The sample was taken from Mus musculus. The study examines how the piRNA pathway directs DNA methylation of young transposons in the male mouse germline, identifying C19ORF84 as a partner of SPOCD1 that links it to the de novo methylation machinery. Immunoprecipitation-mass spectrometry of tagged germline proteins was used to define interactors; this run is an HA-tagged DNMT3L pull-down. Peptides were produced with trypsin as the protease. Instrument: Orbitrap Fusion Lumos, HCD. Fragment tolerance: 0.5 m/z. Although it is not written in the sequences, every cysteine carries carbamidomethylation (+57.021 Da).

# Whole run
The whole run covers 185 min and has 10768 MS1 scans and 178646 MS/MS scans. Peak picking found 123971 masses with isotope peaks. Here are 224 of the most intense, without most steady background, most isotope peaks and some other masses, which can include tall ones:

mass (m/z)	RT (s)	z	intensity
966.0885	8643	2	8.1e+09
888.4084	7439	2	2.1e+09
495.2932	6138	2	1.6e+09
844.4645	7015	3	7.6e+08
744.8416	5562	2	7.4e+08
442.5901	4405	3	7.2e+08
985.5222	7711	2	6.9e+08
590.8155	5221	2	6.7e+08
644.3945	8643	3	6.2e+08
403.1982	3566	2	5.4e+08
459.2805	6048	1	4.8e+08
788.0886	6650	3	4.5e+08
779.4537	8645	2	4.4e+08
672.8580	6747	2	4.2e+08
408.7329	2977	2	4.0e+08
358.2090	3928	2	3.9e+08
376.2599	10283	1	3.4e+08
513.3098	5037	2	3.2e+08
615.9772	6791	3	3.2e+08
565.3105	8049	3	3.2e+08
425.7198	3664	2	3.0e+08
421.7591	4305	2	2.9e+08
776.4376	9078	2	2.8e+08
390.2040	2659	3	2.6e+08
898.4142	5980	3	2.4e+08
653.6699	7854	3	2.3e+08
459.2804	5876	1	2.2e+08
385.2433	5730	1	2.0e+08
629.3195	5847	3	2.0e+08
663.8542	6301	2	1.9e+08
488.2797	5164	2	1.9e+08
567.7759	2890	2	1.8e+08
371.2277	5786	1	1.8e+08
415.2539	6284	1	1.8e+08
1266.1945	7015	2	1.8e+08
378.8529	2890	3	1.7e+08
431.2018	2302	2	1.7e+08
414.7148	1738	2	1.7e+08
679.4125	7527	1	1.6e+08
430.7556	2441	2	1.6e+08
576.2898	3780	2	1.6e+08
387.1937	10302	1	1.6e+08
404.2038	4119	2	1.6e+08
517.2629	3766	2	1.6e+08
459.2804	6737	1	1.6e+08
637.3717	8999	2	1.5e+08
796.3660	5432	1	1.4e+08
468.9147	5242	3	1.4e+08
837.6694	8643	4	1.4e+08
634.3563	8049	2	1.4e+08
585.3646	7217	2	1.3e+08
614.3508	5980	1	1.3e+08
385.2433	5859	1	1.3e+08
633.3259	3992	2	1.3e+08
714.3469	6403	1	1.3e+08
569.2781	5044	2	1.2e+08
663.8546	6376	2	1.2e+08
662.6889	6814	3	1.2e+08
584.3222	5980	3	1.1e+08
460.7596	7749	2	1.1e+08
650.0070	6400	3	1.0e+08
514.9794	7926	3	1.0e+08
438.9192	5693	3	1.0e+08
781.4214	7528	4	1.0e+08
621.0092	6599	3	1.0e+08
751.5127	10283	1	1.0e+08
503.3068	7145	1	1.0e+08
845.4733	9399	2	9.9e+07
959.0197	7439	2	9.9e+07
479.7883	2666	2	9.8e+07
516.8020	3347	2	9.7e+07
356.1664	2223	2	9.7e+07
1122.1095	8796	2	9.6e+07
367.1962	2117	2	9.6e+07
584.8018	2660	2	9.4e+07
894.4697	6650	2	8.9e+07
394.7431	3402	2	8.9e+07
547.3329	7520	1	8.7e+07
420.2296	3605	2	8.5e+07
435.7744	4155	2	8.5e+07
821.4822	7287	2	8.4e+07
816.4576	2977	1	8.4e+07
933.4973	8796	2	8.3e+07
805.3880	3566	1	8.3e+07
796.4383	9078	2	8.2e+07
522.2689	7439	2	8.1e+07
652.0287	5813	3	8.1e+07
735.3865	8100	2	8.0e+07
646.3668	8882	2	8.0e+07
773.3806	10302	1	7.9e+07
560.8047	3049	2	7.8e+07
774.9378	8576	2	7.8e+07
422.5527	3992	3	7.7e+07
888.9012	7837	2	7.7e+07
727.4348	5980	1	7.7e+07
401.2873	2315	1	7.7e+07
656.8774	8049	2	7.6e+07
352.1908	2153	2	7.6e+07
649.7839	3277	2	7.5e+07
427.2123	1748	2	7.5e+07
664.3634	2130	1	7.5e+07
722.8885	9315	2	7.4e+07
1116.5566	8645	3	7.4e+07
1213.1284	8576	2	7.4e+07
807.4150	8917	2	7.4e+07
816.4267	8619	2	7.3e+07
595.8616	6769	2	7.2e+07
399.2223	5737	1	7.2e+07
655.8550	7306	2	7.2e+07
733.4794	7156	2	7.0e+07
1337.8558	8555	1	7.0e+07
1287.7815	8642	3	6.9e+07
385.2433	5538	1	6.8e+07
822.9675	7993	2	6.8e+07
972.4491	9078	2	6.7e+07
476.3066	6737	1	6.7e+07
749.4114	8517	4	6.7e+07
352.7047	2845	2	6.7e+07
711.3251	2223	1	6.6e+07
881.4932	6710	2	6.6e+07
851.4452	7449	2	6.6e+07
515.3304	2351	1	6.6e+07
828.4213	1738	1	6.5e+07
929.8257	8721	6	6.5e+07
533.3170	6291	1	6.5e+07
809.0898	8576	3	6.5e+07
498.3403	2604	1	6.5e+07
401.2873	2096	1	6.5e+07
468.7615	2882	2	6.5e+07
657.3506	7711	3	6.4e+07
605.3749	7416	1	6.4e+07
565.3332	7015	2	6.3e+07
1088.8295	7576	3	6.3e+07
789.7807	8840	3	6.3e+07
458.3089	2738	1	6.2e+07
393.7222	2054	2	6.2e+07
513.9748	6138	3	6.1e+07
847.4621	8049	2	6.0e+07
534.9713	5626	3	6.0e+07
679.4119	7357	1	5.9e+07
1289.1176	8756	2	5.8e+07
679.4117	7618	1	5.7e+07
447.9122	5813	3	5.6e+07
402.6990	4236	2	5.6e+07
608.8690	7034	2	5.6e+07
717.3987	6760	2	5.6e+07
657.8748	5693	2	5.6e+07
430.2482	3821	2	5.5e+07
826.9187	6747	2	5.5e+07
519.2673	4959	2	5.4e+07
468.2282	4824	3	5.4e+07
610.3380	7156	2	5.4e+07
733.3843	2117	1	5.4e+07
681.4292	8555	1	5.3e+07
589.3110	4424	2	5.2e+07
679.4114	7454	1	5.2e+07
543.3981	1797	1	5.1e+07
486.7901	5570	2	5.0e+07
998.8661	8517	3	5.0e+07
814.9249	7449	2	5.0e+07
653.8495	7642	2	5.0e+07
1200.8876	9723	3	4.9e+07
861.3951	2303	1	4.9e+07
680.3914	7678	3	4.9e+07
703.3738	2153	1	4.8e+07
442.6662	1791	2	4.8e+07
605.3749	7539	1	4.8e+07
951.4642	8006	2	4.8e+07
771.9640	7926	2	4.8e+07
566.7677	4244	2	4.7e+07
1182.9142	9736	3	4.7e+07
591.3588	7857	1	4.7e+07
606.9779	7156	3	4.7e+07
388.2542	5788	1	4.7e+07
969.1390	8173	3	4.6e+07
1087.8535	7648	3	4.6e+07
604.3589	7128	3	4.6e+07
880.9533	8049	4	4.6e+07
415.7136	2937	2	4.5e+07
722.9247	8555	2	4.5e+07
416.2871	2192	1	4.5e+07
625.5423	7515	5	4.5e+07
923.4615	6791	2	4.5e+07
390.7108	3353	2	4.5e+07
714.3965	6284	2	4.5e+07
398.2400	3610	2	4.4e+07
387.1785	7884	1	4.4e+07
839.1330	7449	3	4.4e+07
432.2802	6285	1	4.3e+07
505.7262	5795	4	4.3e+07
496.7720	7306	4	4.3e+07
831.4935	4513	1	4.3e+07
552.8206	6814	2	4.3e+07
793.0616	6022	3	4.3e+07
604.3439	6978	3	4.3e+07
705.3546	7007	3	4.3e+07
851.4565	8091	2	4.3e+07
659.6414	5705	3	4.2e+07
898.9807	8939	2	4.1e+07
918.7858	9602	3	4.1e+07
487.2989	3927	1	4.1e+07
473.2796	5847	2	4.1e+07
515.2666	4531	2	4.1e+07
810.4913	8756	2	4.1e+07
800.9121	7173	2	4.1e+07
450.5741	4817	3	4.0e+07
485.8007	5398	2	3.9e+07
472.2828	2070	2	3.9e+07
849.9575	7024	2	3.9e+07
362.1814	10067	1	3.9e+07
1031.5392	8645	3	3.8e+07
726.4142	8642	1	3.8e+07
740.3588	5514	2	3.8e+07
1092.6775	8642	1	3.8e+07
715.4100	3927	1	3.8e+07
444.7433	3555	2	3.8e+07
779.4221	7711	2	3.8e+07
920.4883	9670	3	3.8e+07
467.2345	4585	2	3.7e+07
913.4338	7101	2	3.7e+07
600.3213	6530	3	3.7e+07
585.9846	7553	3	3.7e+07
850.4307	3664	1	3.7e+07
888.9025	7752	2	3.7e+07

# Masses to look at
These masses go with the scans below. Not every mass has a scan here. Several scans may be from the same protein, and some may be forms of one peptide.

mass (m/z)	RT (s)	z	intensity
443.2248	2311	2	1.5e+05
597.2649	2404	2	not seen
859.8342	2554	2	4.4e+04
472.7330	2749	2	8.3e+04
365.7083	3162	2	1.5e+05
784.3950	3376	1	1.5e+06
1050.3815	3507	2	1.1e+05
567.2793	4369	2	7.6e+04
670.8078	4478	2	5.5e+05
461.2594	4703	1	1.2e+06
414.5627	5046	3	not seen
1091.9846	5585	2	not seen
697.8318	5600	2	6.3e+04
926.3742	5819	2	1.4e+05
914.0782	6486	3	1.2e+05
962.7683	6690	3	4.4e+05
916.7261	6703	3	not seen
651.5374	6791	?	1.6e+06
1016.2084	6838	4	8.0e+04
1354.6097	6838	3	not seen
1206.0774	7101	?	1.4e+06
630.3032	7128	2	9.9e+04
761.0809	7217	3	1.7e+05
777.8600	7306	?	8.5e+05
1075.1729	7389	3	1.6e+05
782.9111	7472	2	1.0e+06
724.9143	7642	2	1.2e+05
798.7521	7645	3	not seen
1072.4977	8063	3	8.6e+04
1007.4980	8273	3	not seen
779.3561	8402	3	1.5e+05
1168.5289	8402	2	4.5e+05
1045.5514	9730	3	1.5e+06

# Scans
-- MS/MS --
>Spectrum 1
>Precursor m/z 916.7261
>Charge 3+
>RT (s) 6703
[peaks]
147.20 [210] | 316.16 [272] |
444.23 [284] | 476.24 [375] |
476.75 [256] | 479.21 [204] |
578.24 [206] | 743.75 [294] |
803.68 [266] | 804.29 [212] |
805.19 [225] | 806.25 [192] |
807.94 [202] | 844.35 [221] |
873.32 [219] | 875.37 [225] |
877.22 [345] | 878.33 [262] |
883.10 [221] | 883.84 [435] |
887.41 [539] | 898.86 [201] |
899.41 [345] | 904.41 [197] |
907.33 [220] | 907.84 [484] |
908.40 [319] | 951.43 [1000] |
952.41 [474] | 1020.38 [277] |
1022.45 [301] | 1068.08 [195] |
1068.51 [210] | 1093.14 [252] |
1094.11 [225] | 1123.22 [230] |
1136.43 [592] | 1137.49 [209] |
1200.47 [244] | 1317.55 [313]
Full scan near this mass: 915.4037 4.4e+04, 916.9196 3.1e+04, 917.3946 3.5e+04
Proposed sequence: DSLQCTCEEM[Oxidation]NDINAPYLVM[Oxidation]GQK - 99%
Protein: Secreted frizzled-related protein 2 (Sfrp2, P97299)
Fragment ions: y(1) 147.20, b(3) 316.16, b(4) 444.23, y(8)++ 476.24, y(4) 479.21, y(5) 578.24, y(14)-H2O++ 804.29, b(15)++ 899.41, y(8) 951.43, y(8) isotope 952.41, b(17)-H2O++ 1020.38, y(9) 1022.45, b(9) 1123.22, y(10) 1136.43, y(10) isotope 1137.49, y(22)++ 1317.55

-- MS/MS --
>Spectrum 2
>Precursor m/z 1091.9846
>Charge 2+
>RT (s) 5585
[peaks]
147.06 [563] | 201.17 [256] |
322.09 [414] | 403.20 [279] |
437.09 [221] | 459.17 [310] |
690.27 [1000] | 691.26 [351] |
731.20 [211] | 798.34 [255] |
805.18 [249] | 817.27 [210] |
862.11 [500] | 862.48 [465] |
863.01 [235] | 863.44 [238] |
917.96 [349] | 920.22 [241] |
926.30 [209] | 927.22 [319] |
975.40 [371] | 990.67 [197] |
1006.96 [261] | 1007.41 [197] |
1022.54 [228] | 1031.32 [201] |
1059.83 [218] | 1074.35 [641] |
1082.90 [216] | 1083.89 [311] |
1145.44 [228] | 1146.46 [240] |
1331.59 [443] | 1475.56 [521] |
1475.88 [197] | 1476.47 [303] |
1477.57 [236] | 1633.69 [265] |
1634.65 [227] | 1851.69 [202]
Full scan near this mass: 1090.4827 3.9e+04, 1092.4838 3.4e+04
Proposed sequence: TTEAM[Oxidation]GTGSGEGLLGDGPVDM[Oxidation]R - 99%
Protein: Transcriptional repressor p66 alpha (Gatad2a, Q8CHY6)
Fragment ions: y(2) 322.09, b(4) 403.20, y(3) 437.09, y(6) 690.27, y(6) isotope 691.26, y(7) 805.18, y(17)++ 817.27, y(8) 862.48, y(19)++ 926.30, y(9) 975.40, p-H2O++ 1082.90, p-NH3++ 1083.89, y(11) 1145.44, y(13) 1331.59, y(15) 1475.56, y(17) 1633.69, y(17) isotope 1634.65, y(19) 1851.69

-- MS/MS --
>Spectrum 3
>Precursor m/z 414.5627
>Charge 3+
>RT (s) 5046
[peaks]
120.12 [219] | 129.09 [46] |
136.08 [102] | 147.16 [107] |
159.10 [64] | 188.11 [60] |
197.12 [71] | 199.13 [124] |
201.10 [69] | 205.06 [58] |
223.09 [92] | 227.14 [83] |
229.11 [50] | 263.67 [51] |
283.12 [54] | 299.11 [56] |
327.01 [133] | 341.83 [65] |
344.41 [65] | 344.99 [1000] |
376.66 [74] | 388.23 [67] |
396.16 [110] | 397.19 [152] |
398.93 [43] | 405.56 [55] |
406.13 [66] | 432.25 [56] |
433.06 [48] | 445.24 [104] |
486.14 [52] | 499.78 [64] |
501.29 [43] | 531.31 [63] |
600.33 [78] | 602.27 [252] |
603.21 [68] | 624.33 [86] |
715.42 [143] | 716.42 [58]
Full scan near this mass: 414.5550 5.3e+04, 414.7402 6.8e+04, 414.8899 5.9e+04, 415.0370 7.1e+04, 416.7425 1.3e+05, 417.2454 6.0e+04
Proposed sequence: no confident match

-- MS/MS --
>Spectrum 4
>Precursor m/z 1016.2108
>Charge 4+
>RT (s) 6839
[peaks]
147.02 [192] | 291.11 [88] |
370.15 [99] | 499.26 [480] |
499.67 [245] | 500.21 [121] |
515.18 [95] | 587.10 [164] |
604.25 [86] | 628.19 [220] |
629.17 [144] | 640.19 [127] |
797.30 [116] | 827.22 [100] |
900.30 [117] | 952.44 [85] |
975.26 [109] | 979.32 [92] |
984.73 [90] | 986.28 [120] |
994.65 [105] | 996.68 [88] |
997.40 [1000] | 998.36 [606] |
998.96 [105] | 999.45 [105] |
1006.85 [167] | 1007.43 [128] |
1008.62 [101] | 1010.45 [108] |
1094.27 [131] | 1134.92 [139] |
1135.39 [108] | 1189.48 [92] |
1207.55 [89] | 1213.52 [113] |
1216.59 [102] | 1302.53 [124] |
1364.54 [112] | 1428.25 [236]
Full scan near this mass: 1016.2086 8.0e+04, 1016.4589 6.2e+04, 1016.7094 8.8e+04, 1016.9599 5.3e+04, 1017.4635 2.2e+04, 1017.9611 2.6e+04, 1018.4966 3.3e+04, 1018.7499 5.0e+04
Proposed sequence: ADPQDLADPQDRGDSQDM[Oxidation]PSLPGTSDEPIPSGQPVCPR - 60%; else something else - 40%
Protein: Germ cell nuclear acidic protein (Gcna, A0A1D9BZF0), if the peptide is right
Fragment ions: y(9)++ 499.26, y(11)++ 604.25, y(5) 628.19, b(6) 640.19, y(8) 900.30, y(9)-H2O 979.32, b(18)++ 986.28, y(9) 997.40, y(9) isotope 998.36, b(21)++ 1134.92, y(11)-H2O 1189.48, y(11) 1207.55, b(27)++ 1428.25

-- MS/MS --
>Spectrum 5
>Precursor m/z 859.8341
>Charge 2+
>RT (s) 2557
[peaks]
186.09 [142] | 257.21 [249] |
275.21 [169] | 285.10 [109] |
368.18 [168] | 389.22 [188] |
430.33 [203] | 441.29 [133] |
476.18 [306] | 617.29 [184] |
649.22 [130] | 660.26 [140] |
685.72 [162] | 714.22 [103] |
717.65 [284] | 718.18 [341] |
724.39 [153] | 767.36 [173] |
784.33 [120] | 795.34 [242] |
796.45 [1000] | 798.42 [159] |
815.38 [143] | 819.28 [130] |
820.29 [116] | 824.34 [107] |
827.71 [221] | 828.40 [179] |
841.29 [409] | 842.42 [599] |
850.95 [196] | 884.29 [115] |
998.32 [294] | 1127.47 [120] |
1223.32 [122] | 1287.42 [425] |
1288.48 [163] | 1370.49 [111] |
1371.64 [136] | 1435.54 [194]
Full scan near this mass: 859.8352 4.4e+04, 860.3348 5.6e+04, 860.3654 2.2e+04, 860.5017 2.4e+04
Proposed sequence: GGAVM[Oxidation]CENCM[Oxidation]TSNQK - 99%
Protein: Transcriptional repressor p66 alpha (Gatad2a, Q8CHY6)
Fragment ions: b(3) 186.09, a(4) or y(2)-H2O 257.21, y(2) 275.21, b(4) 285.10, y(3) 389.22, y(4) 476.18, y(11)++ 718.18, y(6) 724.39, y(12)++ 767.36, p-H2O++ 850.95, y(7) 884.29, y(8) 998.32, y(9) 1127.47, y(10) 1287.42, y(10) isotope 1288.48

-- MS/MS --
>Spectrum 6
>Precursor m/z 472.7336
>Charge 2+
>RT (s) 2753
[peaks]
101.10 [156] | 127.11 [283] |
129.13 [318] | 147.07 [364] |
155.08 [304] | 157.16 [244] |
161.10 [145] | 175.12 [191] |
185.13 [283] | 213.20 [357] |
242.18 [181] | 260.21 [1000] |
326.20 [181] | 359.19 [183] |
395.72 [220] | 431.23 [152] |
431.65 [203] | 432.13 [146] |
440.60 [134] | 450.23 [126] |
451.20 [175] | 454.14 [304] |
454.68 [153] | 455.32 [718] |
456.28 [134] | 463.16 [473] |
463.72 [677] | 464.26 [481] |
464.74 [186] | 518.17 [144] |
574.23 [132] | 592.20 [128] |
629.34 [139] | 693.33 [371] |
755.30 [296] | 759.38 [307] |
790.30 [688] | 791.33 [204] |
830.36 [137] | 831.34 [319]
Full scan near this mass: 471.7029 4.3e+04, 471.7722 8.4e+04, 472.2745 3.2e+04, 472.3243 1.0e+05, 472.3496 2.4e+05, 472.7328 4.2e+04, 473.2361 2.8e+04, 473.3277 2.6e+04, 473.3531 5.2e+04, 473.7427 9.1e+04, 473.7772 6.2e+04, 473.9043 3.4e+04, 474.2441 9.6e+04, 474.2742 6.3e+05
Proposed sequence: no confident match

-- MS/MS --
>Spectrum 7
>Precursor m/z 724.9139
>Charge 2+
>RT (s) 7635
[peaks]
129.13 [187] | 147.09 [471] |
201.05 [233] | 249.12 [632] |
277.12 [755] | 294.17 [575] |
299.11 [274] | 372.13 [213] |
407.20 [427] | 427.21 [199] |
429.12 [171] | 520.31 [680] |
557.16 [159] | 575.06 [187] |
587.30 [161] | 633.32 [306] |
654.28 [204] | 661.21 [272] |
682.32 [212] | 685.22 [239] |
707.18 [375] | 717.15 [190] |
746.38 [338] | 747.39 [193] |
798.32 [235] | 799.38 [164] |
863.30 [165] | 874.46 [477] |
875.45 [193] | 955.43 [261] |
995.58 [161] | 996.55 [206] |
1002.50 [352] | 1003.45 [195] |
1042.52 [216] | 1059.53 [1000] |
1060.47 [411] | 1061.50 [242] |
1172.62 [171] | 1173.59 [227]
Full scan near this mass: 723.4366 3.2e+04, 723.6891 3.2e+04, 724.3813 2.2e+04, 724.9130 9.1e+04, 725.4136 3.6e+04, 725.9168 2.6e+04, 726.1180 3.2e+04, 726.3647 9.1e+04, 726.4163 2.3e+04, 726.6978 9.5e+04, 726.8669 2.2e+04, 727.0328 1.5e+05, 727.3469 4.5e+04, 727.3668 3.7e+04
Proposed sequence: EFIGQQLILIM[Oxidation]K - 99%
Protein: Non-SMC condensin I complex, subunit G (Ncapg, E9PWG6)
Fragment ions: y(1)-H2O 129.13, y(1) 147.09, a(2) 249.12, b(2) 277.12, y(2) 294.17, b(3)-H2O 372.13, y(3) 407.20, b(4)-H2O 429.12, y(4) 520.31, b(5)-H2O 557.16, y(10)++ 587.30, y(5) 633.32, b(6)-H2O 685.22, y(6) 746.38, y(6) isotope 747.39, b(7)-H2O 798.32, y(7) 874.46, y(7) isotope 875.45, y(8) 1002.50, y(8) isotope 1003.45, b(9) 1042.52, y(9) 1059.53, y(9) isotope 1060.47, y(10) 1172.62

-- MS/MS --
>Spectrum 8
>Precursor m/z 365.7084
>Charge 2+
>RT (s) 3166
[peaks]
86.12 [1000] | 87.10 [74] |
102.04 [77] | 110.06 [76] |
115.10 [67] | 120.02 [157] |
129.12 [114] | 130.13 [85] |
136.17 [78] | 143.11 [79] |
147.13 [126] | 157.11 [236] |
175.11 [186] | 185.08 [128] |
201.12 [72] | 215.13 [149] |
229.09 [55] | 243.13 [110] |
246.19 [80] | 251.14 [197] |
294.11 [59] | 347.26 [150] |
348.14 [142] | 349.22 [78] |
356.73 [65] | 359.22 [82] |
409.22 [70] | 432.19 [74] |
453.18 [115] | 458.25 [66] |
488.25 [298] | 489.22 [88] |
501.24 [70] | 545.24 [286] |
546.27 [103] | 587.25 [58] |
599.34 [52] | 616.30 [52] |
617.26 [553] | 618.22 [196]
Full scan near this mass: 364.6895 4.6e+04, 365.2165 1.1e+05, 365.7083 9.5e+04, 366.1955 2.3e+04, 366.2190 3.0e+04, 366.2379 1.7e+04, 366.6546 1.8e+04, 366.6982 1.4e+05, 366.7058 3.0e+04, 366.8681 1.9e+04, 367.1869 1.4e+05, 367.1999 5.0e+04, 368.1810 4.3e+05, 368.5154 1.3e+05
Proposed sequence: no peptide assigned

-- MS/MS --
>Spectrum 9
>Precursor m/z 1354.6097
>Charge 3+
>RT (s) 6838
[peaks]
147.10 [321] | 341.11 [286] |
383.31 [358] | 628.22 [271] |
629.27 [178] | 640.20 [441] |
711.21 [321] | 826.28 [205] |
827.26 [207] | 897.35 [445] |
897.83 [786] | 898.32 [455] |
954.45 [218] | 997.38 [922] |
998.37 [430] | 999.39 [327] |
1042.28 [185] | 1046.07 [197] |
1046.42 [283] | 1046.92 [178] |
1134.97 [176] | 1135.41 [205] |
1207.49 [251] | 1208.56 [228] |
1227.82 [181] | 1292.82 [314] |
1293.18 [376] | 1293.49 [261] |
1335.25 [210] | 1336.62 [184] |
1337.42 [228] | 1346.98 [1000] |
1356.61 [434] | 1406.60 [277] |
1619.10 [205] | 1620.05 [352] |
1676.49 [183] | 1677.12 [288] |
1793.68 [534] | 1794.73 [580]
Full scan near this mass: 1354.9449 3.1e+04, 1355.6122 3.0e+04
Proposed sequence: ADPQDLADPQDRGDSQDM[Oxidation]PSLPGTSDEPIPSGQPVCPR - 90%
Protein: Germ cell nuclear acidic protein (Gcna, A0A1D9BZF0)
Fragment ions: y(5) 628.22, b(6) 640.20, b(7) 711.21, b(8) 826.28, y(17)++ 897.83, y(18)++ 954.45, y(9) 997.38, y(9) isotope 998.37, y(20)++ 1046.42, b(21)++ 1135.41, y(11) 1207.49, y(11) isotope 1208.56, y(36)+++ 1292.82, y(12) 1336.62, y(30)++ 1619.10, y(31)++ 1676.49, y(17) 1793.68, y(17) isotope 1794.73

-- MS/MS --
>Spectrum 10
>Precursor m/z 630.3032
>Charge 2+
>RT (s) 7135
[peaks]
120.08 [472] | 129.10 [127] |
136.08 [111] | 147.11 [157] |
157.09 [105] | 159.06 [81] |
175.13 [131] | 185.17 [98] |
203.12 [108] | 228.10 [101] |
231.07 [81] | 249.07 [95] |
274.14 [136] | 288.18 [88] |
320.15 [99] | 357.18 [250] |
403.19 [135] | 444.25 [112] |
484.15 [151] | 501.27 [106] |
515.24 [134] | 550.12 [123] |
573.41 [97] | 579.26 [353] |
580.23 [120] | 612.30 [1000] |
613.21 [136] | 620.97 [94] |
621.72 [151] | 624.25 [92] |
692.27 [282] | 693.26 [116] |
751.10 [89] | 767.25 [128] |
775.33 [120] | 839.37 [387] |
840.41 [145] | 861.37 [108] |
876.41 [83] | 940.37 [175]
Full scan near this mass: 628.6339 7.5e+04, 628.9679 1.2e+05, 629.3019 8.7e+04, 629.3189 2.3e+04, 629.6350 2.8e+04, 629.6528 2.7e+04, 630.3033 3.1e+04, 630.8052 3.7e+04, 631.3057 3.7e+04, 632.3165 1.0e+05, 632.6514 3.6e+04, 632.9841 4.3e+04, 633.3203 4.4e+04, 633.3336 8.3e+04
Proposed sequence: GDFTFIGDLM[Oxidation]K - 99%
Protein: Non-SMC condensin I complex, subunit G (Ncapg, E9PWG6)
Fragment ions: F immonium 120.08, y(1)-H2O 129.10, y(1) 147.11, b(3) 320.15, b(4)-H2O 403.19, b(5)-H2O 550.12, y(5) 579.26, y(5) isotope 580.23, y(6) 692.27, y(6) isotope 693.26, y(7) 839.37, y(7) isotope 840.41, y(8) 940.37

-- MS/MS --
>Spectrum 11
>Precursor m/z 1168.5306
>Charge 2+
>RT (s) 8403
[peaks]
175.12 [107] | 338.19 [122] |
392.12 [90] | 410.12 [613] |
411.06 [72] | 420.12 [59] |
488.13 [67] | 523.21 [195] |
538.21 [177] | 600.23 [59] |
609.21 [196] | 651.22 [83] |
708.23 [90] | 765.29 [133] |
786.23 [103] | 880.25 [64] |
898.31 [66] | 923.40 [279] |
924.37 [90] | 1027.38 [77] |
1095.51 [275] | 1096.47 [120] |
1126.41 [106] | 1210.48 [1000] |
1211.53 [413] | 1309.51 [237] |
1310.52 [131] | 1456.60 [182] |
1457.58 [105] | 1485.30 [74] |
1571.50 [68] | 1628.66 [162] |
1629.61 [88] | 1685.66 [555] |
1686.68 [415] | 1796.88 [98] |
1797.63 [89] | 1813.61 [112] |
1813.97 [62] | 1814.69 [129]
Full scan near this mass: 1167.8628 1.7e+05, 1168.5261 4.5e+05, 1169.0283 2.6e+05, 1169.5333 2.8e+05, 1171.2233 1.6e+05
Proposed sequence: DFM[Oxidation]IQGGDFVN[Deamidated]GDGTGVASIYR - 98%
Protein: Peptidyl-prolyl cis-trans isomerase H (Ppih, Q9D868)
Fragment ions: y(1) 175.12, y(2) 338.19, b(3)-H2O 392.12, b(3) 410.12, b(3) isotope 411.06, b(4) 523.21, y(4) 538.21, y(5) 609.21, b(5) 651.22, b(6) or y(6) 708.23, b(7) or y(7) 765.29, y(15)++ 786.23, b(8) 880.25, y(18)-H2O++ 898.31, y(9) 923.40, y(9) isotope 924.37, b(9) 1027.38, y(11) 1095.51, y(11) isotope 1096.47, b(10) 1126.41, y(12) 1210.48, y(12) isotope 1211.53, y(13) 1309.51, y(13) isotope 1310.52, y(14) 1456.60, y(14) isotope 1457.58, b(15) 1571.50, y(16) 1628.66, y(16) isotope 1629.61, y(17) 1685.66, y(17) isotope 1686.68, y(18) 1813.61

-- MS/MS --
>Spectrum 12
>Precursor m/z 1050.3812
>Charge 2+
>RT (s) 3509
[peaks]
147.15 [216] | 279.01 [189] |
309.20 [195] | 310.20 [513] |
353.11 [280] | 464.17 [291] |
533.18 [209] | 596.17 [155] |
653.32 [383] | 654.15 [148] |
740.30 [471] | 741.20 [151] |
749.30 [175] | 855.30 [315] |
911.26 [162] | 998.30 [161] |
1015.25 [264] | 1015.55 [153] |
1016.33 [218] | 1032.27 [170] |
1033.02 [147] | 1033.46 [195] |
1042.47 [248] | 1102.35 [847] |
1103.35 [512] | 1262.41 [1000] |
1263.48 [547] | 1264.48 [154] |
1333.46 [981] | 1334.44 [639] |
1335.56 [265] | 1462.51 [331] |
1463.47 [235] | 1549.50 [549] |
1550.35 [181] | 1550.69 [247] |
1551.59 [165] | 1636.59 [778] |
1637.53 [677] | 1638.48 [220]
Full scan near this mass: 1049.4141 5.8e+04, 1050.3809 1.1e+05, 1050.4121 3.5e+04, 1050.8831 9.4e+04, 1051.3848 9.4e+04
Proposed sequence: YDGQSSEACSCDSGGGGDYK - 99%
Protein: Extracellular sulfatase Sulf-2 (Sulf2, Q8CFG0)
Fragment ions: y(1) 147.15, b(2) 279.01, y(2) 310.20, b(4) 464.17, b(5)-H2O 533.18, y(6) 596.17, y(7) 653.32, y(7) isotope 654.15, y(8) 740.30, y(8) isotope 741.20, b(7)-H2O 749.30, y(9) 855.30, y(18)++ 911.26, b(9) 998.30, y(10) 1015.25, y(11) 1102.35, y(11) isotope 1103.35, y(12) 1262.41, y(12) isotope 1263.48, y(13) 1333.46, y(13) isotope 1334.44, y(14) 1462.51, y(14) isotope 1463.47, y(15) 1549.50, y(15) isotope 1550.35, y(16) 1636.59, y(16) isotope 1637.53

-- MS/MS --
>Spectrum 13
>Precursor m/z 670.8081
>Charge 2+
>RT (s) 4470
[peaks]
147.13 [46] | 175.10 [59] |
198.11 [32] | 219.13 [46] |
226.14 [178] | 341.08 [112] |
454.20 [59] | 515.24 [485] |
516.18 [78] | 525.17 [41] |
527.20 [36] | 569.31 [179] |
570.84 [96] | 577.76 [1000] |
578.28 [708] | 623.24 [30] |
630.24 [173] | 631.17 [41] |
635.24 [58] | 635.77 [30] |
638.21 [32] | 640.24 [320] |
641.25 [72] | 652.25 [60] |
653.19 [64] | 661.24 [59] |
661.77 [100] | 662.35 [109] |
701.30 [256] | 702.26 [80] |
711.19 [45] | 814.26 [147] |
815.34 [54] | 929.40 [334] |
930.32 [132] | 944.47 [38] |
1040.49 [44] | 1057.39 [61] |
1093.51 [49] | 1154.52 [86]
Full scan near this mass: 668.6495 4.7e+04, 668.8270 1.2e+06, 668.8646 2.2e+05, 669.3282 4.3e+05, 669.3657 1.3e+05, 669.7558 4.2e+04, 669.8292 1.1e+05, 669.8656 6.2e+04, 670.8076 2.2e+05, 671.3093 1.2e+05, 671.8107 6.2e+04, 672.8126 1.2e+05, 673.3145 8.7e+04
Proposed sequence: ADPQDLADPQDR - 99%
Protein: Germ cell nuclear acidic protein (Gcna, A0A1D9BZF0)
Fragment ions: y(1) 175.10, y(4) 515.24, y(4) isotope 516.18, b(5) 527.20, y(10)++ 577.76, b(6)-NH3 623.24, y(5) 630.24, y(5) isotope 631.17, y(11)++ 635.24, b(6) 640.24, b(6) isotope 641.25, p-H2O++ 661.77, y(6) 701.30, y(6) isotope 702.26, b(7) 711.19, y(7) 814.26, y(7) isotope 815.34, y(8) 929.40, y(8) isotope 930.32, y(9)-NH3 1040.49, y(9) 1057.39, y(10) 1154.52

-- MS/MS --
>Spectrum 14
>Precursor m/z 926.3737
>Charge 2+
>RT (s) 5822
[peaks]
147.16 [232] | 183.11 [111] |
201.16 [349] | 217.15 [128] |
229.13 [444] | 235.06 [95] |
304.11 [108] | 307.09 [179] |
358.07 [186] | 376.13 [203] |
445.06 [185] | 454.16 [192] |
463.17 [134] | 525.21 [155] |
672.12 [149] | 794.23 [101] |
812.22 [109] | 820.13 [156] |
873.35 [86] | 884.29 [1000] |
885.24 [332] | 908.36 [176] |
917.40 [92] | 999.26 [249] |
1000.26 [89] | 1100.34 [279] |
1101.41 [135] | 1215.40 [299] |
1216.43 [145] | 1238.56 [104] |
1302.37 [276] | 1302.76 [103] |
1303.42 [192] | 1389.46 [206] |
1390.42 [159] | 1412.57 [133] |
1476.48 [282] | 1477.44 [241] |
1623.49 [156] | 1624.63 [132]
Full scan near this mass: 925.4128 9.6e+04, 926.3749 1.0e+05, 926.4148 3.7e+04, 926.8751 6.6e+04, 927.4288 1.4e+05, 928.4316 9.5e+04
Proposed sequence: EVFSSSDTDPDM[Oxidation]AFCK - 99%
Protein: Multifunctional procollagen lysine hydroxylase and glycosyltransferase LH3 (Plod3, Q9R0E1)
Fragment ions: y(1) 147.16, a(2) 201.16, b(2) 229.13, y(2) 307.09, b(3)-H2O 358.07, b(3) 376.13, b(4)-H2O 445.06, y(3) 454.16, b(4) 463.17, y(4) 525.21, y(5) 672.12, y(14)++ 812.22, y(7) 884.29, y(7) isotope 885.24, p-H2O++ 917.40, y(8) 999.26, y(8) isotope 1000.26, y(9) 1100.34, y(9) isotope 1101.41, y(10) 1215.40, y(10) isotope 1216.43, y(11) 1302.37, y(12) 1389.46, y(12) isotope 1390.42, y(13) 1476.48, y(13) isotope 1477.44, y(14) 1623.49, y(14) isotope 1624.63

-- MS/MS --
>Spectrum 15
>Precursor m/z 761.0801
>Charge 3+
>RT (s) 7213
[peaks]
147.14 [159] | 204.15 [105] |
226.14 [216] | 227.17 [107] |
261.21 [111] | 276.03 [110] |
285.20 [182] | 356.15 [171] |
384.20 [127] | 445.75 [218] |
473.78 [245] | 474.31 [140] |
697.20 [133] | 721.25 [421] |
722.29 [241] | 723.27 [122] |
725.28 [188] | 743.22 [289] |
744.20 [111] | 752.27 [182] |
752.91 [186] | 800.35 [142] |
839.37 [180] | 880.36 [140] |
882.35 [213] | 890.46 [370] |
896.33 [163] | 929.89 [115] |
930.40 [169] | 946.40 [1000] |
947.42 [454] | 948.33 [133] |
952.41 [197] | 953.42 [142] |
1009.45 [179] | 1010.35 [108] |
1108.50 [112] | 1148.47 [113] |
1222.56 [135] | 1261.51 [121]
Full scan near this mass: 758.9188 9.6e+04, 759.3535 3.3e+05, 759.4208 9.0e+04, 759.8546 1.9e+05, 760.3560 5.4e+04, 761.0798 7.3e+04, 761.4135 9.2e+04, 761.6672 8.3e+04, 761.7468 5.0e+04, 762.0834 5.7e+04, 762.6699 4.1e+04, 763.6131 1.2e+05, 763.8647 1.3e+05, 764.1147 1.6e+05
Proposed sequence: VANVPNTSLLVNIPQPTAASM[Oxidation]K - 90%
Protein: Transcriptional repressor p66 alpha (Gatad2a, Q8CHY6)
Fragment ions: y(1) 147.14, y(2)-H2O 276.03, b(3) 285.20, a(4) 356.15, b(4) 384.20, y(9)++ 473.78, y(7) 721.25, y(7) isotope 722.29, b(17)++ 880.36, b(9) 896.33, y(9) 946.40, y(9) isotope 947.42, b(10) 1009.45, b(10) isotope 1010.35, b(11) 1108.50, b(12) 1222.56

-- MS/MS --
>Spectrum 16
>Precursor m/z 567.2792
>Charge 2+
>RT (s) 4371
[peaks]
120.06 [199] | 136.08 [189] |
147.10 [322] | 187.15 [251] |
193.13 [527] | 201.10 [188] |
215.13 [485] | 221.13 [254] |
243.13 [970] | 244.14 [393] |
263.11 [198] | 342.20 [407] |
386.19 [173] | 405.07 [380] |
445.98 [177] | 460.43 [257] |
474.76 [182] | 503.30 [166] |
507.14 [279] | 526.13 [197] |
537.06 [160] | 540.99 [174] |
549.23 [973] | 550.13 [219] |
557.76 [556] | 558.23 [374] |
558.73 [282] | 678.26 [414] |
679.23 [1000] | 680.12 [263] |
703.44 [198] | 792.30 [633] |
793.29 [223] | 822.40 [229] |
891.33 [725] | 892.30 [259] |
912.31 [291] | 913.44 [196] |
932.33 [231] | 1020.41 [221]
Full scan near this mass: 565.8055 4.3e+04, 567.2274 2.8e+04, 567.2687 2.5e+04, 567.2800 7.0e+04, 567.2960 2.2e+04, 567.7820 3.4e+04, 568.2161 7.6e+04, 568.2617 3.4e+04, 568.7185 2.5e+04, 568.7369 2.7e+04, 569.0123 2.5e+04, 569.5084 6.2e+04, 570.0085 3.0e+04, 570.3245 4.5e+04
Proposed sequence: IEVIGDCEAK - 99%
Protein: Asparaginyl-tRNA synthetase (Nars2, Q8BGV0)
Fragment ions: y(1) 147.10, y(2)-NH3 201.10, a(2) 215.13, b(2) 243.13, b(3) 342.20, y(4) 507.14, p-H2O++ 558.23, y(6) 679.23, y(6) isotope 680.12, y(7) 792.30, y(7) isotope 793.29, y(8) 891.33, y(8) isotope 892.30, y(9) 1020.41

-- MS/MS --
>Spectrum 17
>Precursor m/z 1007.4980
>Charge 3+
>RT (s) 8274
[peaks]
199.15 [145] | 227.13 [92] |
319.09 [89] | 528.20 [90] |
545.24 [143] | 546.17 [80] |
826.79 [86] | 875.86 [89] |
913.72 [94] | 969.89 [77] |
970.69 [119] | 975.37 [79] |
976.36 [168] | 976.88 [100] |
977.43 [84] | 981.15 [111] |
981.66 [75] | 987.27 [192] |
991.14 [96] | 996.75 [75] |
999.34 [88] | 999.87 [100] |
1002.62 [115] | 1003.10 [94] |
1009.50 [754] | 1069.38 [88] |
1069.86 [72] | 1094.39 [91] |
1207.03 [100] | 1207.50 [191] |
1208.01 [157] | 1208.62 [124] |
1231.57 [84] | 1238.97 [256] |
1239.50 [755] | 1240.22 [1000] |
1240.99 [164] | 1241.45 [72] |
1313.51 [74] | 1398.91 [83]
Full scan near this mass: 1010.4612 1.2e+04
Proposed sequence: LLGNM[Oxidation]PENAQIDDDLFDKINEAM[Oxidation]LIR - 60%; else something else - 40%
Protein: Non-SMC condensin I complex, subunit G (Ncapg, E9PWG6), if the peptide is right
Fragment ions: a(2) 199.15, b(2) 227.13, b(5)-NH3 528.20, b(5) 545.24, y(25)+++ 969.89, y(8) 975.37, y(21)++ 1238.97

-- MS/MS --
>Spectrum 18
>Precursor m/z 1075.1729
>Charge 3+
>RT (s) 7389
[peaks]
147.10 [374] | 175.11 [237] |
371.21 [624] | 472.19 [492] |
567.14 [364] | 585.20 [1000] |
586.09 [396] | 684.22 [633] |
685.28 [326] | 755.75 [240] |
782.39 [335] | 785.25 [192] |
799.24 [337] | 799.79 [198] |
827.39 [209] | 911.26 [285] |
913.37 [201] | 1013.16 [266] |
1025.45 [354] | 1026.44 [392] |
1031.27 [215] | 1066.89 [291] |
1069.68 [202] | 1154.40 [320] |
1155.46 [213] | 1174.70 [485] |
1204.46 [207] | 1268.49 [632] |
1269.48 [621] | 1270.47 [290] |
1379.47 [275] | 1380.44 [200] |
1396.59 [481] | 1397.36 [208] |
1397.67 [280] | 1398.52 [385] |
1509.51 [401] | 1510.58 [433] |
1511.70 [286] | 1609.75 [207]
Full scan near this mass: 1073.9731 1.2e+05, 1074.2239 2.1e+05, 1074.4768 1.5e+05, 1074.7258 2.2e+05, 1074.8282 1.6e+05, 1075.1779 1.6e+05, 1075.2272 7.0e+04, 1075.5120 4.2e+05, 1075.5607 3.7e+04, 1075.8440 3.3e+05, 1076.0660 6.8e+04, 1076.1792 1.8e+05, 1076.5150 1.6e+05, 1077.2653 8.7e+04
Proposed sequence: ESDPGVVTQDVNTTTAVLQNENEYM[Oxidation]TPVR - 99%
Protein: Non-SMC condensin I complex, subunit G (Ncapg, E9PWG6)
Fragment ions: y(1) 175.11, y(3) 371.21, y(4) 472.19, b(6)-H2O 567.14, b(6) 585.20, b(6) isotope 586.09, b(7) 684.22, b(7) isotope 685.28, y(12)++ 755.75, y(6) 782.39, b(8) 785.25, b(16)-H2O++ 799.24, y(7) 911.26, b(9) 913.37, y(8) 1025.45, b(20)-H2O++ 1026.44, y(9) 1154.40, y(9) isotope 1155.46, y(10) 1268.49, y(10) isotope 1269.48, y(11)-NH3 1379.47, y(11)-NH3 isotope 1380.44, y(11) 1396.59, y(25)++ 1398.52, y(12) 1509.51, y(12) isotope 1510.58

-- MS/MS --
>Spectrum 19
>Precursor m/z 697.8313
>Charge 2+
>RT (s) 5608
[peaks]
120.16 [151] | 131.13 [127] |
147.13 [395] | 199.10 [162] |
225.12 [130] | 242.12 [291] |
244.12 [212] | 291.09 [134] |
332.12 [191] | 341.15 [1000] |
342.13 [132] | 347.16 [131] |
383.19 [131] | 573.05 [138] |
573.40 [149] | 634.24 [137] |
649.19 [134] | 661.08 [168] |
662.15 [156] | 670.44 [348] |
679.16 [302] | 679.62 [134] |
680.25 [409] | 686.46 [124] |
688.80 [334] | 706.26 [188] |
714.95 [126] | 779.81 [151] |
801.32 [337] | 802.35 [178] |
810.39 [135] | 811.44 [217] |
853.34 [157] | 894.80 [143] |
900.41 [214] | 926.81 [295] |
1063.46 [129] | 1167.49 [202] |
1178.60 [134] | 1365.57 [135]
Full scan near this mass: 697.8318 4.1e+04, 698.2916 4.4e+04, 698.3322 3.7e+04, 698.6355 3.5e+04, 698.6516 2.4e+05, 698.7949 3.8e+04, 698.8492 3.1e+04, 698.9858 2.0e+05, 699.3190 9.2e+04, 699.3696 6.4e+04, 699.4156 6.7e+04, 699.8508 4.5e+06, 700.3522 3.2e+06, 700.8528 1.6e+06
Proposed sequence: SEDYVDIVQGNR - 99%
Protein: Procollagen-lysine,2-oxoglutarate 5-dioxygenase 2 (Plod2, Q9R0B9)
Fragment ions: b(2)-H2O 199.10, b(3) 332.12, y(5) 573.40, y(6) 686.46, p-H2O++ 688.80, y(7) 801.32, y(7) isotope 802.35, y(8) 900.41, y(9) 1063.46, y(10) 1178.60

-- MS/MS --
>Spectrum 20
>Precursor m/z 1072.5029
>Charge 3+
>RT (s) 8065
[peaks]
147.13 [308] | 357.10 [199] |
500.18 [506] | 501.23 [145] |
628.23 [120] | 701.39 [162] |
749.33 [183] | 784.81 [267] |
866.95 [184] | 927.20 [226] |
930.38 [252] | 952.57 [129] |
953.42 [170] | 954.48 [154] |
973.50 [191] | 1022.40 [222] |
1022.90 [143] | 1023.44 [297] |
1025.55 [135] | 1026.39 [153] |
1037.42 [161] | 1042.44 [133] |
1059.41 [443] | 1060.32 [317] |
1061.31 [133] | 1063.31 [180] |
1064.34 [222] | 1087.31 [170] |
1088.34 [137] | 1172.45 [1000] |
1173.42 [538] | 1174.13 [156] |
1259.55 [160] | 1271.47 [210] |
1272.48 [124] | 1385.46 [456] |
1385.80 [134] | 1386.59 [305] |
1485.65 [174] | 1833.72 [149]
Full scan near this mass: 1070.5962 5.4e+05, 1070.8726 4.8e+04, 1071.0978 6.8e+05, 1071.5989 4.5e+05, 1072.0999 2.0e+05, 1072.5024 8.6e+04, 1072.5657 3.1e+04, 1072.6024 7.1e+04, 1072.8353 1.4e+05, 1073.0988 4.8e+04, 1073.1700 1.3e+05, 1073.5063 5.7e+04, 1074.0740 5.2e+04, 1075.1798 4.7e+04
Proposed sequence: LQDPKDDDCPVVDAYVNVIENDSNPEVR - 90%
Protein: Non-SMC condensin I complex, subunit G (Ncapg, E9PWG6)
Fragment ions: b(3) 357.10, y(4) 500.18, y(4) isotope 501.23, y(6) 701.39, b(13)++ 749.33, b(14)++ 784.81, b(8) 927.20, y(8) 930.38, b(18)++ 1022.40, y(9)-NH3 1042.44, y(9) 1059.41, y(9) isotope 1060.32, b(9) 1087.31, b(9) isotope 1088.34, y(10) 1172.45, y(10) isotope 1173.42, y(11) 1271.47, y(11) isotope 1272.48, y(12) 1385.46, y(16) 1833.72

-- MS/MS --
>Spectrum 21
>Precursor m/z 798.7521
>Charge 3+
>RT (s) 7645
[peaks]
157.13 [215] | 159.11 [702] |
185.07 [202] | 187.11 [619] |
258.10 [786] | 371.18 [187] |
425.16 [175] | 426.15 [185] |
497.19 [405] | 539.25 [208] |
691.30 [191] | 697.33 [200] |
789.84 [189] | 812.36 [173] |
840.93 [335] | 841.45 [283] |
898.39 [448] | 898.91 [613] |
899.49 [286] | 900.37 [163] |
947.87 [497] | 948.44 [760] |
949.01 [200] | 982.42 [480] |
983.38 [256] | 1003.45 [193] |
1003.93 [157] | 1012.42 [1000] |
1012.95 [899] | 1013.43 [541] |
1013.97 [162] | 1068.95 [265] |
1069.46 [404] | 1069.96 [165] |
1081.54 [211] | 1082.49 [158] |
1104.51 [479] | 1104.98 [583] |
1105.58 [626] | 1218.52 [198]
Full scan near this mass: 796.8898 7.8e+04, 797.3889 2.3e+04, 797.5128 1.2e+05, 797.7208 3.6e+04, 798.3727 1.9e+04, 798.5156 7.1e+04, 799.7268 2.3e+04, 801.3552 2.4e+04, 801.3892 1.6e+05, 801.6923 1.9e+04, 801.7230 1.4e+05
Proposed sequence: SVAIEVDGEIYHVGLDTVPQPR - 99%
Protein: Extracellular sulfatase Sulf-2 (Sulf2, Q8CFG0)
Fragment ions: y(1)-H2O 157.13, a(2) 159.11, b(2) 187.11, b(3) 258.10, b(4) 371.18, y(4) 497.19, y(12)++ 691.30, y(6) 697.33, y(7) 812.36, y(15)++ 840.93, y(16)++ 898.91, y(17)++ 948.44, y(9) 982.42, y(9) isotope 983.38, y(18)-H2O++ 1003.45, y(18)++ 1012.42, y(19)++ 1069.46, y(10) 1081.54, y(10) isotope 1082.49, y(20)++ 1104.98, y(11) 1218.52

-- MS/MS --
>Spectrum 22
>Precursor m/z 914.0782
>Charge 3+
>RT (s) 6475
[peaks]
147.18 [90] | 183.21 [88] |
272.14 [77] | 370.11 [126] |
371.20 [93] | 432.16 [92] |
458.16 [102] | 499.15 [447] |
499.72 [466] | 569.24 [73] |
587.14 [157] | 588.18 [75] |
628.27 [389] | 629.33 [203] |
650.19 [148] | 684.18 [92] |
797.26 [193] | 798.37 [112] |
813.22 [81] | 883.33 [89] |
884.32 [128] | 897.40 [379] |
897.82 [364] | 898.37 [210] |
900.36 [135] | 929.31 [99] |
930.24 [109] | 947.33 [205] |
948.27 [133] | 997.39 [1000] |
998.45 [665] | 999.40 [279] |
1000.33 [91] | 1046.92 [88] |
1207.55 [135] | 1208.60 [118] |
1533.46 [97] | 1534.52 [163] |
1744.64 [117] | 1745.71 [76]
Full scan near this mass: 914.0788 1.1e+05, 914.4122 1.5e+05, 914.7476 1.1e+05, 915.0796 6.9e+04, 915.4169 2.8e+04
Against scan 9, the neutral mass is about 1321.59 Da lighter. The peaks in common include scan 9's y(5), y(9), y(11) and y(17)++.
Proposed sequence: GDSQDM[Oxidation]PSLPGTSDEPIPSGQPVCPR - 90%
Protein: Germ cell nuclear acidic protein (Gcna, A0A1D9BZF0)
Fragment ions: y(2) 272.14, b(4)-H2O 370.11, y(3) 432.16, y(9)++ 499.72, y(5) 628.27, y(5) isotope 629.33, b(6) 650.19, y(7) 813.22, y(8)-NH3 883.33, y(17)++ 897.40, y(8) 900.36, b(9)-H2O 929.31, b(9)-NH3 930.24, b(9) 947.33, b(9) isotope 948.27, y(9) 997.39, y(9) isotope 998.45, y(11) 1207.55, y(11) isotope 1208.60, b(15) 1533.46

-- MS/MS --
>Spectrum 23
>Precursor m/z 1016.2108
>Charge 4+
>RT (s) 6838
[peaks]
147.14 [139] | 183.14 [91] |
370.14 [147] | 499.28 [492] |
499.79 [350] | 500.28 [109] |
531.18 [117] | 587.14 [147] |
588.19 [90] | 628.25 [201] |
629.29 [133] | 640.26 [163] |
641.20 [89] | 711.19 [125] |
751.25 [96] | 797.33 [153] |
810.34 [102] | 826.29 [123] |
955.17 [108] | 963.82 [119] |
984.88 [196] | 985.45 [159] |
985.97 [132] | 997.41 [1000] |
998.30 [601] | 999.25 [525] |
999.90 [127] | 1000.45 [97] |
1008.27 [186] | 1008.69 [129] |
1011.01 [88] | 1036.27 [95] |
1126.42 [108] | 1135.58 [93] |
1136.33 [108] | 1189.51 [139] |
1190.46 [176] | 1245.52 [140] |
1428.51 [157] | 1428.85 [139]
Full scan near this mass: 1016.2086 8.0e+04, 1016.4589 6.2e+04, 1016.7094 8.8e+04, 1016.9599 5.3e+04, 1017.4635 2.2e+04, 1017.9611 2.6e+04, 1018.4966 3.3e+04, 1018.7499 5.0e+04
The same neutral mass as scan 9, in a different charge state and at about the same time. Recurring here: scan 9's b(6), b(7), b(8), y(5) and y(9).
Proposed sequence: ADPQDLADPQDRGDSQDM[Oxidation]PSLPGTSDEPIPSGQPVCPR - 60%; else something else - 40%
Protein: Germ cell nuclear acidic protein (Gcna, A0A1D9BZF0), if the peptide is right
Fragment ions: y(9)++ 499.28, y(4) 531.18, y(5) 628.25, b(6) 640.26, b(6) isotope 641.20, b(7) 711.19, b(8) 826.29, y(9) 997.41, y(9) isotope 998.30, b(21)-NH3++ or b(21)-H2O++ 1126.42, y(11)-H2O 1189.51, y(11)-NH3 1190.46, b(27)++ 1428.51

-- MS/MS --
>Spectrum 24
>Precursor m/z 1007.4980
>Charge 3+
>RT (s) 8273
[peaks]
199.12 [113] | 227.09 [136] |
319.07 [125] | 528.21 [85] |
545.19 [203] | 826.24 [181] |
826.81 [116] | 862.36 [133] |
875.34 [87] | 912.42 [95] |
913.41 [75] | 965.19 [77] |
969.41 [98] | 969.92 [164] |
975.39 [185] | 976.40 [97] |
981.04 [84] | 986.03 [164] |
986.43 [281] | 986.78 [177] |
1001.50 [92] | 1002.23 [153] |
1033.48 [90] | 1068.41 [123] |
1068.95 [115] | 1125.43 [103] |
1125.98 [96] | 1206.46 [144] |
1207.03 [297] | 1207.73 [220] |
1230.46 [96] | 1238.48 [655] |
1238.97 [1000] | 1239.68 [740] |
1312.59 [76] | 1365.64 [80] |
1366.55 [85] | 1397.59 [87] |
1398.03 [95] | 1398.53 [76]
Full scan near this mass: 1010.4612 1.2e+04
Proposed sequence: LLGNM[Oxidation]PENAQIDDDLFDKINEAM[Oxidation]LIR - 90%
Protein: Non-SMC condensin I complex, subunit G (Ncapg, E9PWG6)
Fragment ions: a(2) 199.12, b(2) 227.09, b(5)-NH3 528.21, b(5) 545.19, y(21)+++ 826.24, y(7) 862.36, y(22)+++ 875.34, y(15)++ 912.42, y(16)++ 969.41, y(25)+++ 969.92, y(8) 975.39, y(8) isotope 976.40, p-H2O+++ 1001.50, y(17)++ 1033.48, y(18)++ 1068.41, y(19)++ 1125.43, y(21)++ 1238.97, b(12) 1312.59, y(11) 1365.64, y(24)++ 1398.03

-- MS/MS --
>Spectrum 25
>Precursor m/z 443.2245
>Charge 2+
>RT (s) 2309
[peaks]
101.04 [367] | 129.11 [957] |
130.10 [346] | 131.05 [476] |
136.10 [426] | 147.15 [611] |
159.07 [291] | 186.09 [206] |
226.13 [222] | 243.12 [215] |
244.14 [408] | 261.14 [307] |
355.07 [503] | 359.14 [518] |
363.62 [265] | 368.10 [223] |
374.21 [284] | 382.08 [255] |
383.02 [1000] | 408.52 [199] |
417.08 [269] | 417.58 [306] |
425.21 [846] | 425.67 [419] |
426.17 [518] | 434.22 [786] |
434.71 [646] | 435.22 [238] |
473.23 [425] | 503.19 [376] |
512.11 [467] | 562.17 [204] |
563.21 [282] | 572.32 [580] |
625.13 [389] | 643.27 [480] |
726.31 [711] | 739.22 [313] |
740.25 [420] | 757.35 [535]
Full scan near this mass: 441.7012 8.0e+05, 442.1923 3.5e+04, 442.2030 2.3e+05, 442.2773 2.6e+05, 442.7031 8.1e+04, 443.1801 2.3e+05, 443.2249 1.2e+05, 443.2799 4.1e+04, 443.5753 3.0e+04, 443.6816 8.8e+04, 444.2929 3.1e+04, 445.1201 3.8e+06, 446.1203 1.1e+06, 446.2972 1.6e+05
Proposed sequence: GANAVNPDK - 99%
Protein: Multifunctional procollagen lysine hydroxylase and glycosyltransferase LH3 (Plod3, Q9R0E1)
Fragment ions: a(2) 101.04, b(2) or y(1)-H2O 129.11, y(1) 147.15, b(3)-NH3 226.13, b(3) 243.12, y(3) 359.14, p-H2O++ 434.22, y(4) 473.23, y(5) 572.32, y(6) 643.27, b(8) 739.22, y(7) 757.35

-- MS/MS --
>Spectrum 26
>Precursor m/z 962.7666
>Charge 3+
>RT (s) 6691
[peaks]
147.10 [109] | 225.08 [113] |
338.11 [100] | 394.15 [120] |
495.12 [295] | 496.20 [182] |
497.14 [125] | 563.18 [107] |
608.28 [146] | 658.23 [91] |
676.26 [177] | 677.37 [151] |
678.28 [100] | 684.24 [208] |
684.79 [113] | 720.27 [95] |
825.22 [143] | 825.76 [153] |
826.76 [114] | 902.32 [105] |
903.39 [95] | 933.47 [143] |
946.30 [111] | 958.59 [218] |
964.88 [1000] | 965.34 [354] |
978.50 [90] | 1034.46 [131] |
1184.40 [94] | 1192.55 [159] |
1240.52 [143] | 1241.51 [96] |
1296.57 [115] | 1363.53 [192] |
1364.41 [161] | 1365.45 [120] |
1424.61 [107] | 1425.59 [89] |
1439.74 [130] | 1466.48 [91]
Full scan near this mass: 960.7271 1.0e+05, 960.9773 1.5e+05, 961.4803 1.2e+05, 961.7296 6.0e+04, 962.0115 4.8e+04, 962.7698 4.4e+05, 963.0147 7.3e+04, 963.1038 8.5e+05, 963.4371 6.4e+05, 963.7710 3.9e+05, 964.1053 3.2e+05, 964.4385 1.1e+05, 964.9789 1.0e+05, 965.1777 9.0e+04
Proposed sequence: HSAPGLLSM[Oxidation]AN[Deamidated]SGPSTNGCQFFITCSK - 65%; else HSAPGLLSM[Oxidation]ANSGPSTN[Deamidated]GCQFFITCSK - 20%; else something else - 15%
Protein: Peptidyl-prolyl cis-trans isomerase H (Ppih, Q9D868)
Fragment ions, taking the likeliest candidate: y(1) 147.10, b(2) 225.08, y(3) 394.15, y(4) 495.12, b(6) 563.18, y(5) 608.28, b(7) 676.26, y(7) 902.32, b(13) 1240.52, b(13) isotope 1241.51, y(24)++ 1296.57, b(15) 1424.61, b(15) isotope 1425.59

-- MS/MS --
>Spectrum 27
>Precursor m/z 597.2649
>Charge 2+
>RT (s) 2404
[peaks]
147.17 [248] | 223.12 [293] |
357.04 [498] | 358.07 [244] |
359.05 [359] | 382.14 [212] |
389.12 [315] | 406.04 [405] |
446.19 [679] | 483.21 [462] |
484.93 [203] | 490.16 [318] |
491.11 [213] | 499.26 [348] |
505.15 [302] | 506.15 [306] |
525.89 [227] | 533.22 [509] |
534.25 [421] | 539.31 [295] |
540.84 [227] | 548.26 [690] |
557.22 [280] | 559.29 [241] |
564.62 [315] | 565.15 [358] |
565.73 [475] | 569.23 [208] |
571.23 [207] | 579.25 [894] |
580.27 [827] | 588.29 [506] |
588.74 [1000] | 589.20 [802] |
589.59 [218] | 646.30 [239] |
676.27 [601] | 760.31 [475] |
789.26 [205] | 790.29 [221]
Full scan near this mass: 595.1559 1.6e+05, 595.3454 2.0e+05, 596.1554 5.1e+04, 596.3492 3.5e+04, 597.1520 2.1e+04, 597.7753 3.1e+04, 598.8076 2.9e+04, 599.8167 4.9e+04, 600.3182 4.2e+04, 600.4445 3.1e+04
Proposed sequence: GGDGM[Oxidation]NSIGGGQK - 99%
Protein: Procollagen-lysine,2-oxoglutarate 5-dioxygenase 2 (Plod2, Q9R0B9)
Fragment ions: y(1) 147.17, y(4) 389.12, y(5) 446.19, b(6) 548.26, y(6) 559.29, y(12)++ 569.23, p-H2O++ 588.29, y(7) 646.30, y(8) 760.31

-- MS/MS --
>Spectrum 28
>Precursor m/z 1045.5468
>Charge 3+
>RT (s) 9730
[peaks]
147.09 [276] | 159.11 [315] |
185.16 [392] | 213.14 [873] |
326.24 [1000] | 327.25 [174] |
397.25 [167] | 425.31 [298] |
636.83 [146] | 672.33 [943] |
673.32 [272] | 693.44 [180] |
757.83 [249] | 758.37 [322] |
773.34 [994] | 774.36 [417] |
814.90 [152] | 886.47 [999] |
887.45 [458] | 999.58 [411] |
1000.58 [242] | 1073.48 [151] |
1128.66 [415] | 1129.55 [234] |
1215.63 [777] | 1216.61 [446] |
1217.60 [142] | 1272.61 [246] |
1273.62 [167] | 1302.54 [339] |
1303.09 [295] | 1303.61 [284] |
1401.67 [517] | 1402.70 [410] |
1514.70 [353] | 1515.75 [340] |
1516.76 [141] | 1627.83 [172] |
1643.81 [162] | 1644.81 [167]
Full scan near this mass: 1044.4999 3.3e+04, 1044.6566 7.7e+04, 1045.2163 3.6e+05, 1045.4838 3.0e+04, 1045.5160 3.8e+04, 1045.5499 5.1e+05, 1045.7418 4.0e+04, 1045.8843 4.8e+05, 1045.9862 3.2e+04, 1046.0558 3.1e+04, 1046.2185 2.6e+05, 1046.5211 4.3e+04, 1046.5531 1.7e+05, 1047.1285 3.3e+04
Proposed sequence: no confident match

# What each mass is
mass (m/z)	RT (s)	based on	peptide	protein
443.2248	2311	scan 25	GANAVNPDK	Plod3
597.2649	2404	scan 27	GGDGM[Oxidation]NSIGGGQK	Plod2
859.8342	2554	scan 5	GGAVM[Oxidation]CENCM[Oxidation]TSNQK	Gatad2a
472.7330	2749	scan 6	unlabelled	-
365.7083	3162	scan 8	unlabelled	-
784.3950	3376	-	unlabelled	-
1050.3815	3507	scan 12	YDGQSSEACSCDSGGGGDYK	Sulf2
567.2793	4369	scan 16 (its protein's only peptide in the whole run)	IEVIGDCEAK	Nars2 (rests on one peptide)
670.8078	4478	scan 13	ADPQDLADPQDR	Gcna
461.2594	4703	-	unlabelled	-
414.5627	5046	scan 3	unlabelled	-
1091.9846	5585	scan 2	TTEAM[Oxidation]GTGSGEGLLGDGPVDM[Oxidation]R	Gatad2a
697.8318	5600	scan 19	SEDYVDIVQGNR	Plod2
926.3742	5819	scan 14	EVFSSSDTDPDM[Oxidation]AFCK	Plod3
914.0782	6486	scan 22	GDSQDM[Oxidation]PSLPGTSDEPIPSGQPVCPR	Gcna
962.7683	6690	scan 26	HSAPGLLSM[Oxidation]AN[Deamidated]SGPSTNGCQFFITCSK (site uncertain)	Ppih
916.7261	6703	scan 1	DSLQCTCEEM[Oxidation]NDINAPYLVM[Oxidation]GQK	Sfrp2
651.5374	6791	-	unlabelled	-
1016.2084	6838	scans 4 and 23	ADPQDLADPQDRGDSQDM[Oxidation]PSLPGTSDEPIPSGQPVCPR (uncertain)	Gcna, if the peptide is right
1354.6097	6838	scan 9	ADPQDLADPQDRGDSQDM[Oxidation]PSLPGTSDEPIPSGQPVCPR	Gcna
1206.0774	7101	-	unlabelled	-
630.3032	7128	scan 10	GDFTFIGDLM[Oxidation]K	Ncapg
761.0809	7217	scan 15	VANVPNTSLLVNIPQPTAASM[Oxidation]K	Gatad2a
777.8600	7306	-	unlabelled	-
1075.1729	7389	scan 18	ESDPGVVTQDVNTTTAVLQNENEYM[Oxidation]TPVR	Ncapg
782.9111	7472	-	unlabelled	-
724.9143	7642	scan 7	EFIGQQLILIM[Oxidation]K	Ncapg
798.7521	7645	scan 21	SVAIEVDGEIYHVGLDTVPQPR	Sulf2
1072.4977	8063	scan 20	LQDPKDDDCPVVDAYVNVIENDSNPEVR	Ncapg
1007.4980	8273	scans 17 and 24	LLGNM[Oxidation]PENAQIDDDLFDKINEAM[Oxidation]LIR	Ncapg
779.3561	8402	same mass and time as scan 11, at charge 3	DFM[Oxidation]IQGGDFVN[Deamidated]GDGTGVASIYR	Ppih
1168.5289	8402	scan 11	DFM[Oxidation]IQGGDFVN[Deamidated]GDGTGVASIYR	Ppih
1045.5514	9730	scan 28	unlabelled	-

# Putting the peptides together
- Scans 2, 5 and 15: 3 peptides of Transcriptional repressor p66 alpha (Gatad2a, Q8CHY6). These scans cover residues 61-82, 289-310 and 431-445 of its 629 residues.
- Scans 7, 10, 18, 20 and 24: 5 peptides of Non-SMC condensin I complex, subunit G (Ncapg, E9PWG6). These scans cover residues 125-150, 169-196, 387-397, 399-410 and 898-926 of its 1004 residues. Scan 17 may belong here too.
- Scans 9, 13 and 22: 3 peptides of Germ cell nuclear acidic protein (Gcna, A0A1D9BZF0). These scans cover residues 435-472 of its 507 residues. Scans 4 and 23 may belong here too.
- Scans 11 and 26: 2 peptides of Peptidyl-prolyl cis-trans isomerase H (Ppih, Q9D868). These scans cover residues 71-92 and 104-130 of its 188 residues.
- Scans 12 and 21: 2 peptides of Extracellular sulfatase Sulf-2 (Sulf2, Q8CFG0). These scans cover residues 499-518 and 544-565 of its 875 residues.
- Scans 14 and 25: 2 peptides of Multifunctional procollagen lysine hydroxylase and glycosyltransferase LH3 (Plod3, Q9R0E1). These scans cover residues 33-41 and 483-498 of its 741 residues.
- Scans 19 and 27: 2 peptides of Procollagen-lysine,2-oxoglutarate 5-dioxygenase 2 (Plod2, Q9R0B9). These scans cover residues 77-89 and 441-452 of its 737 residues.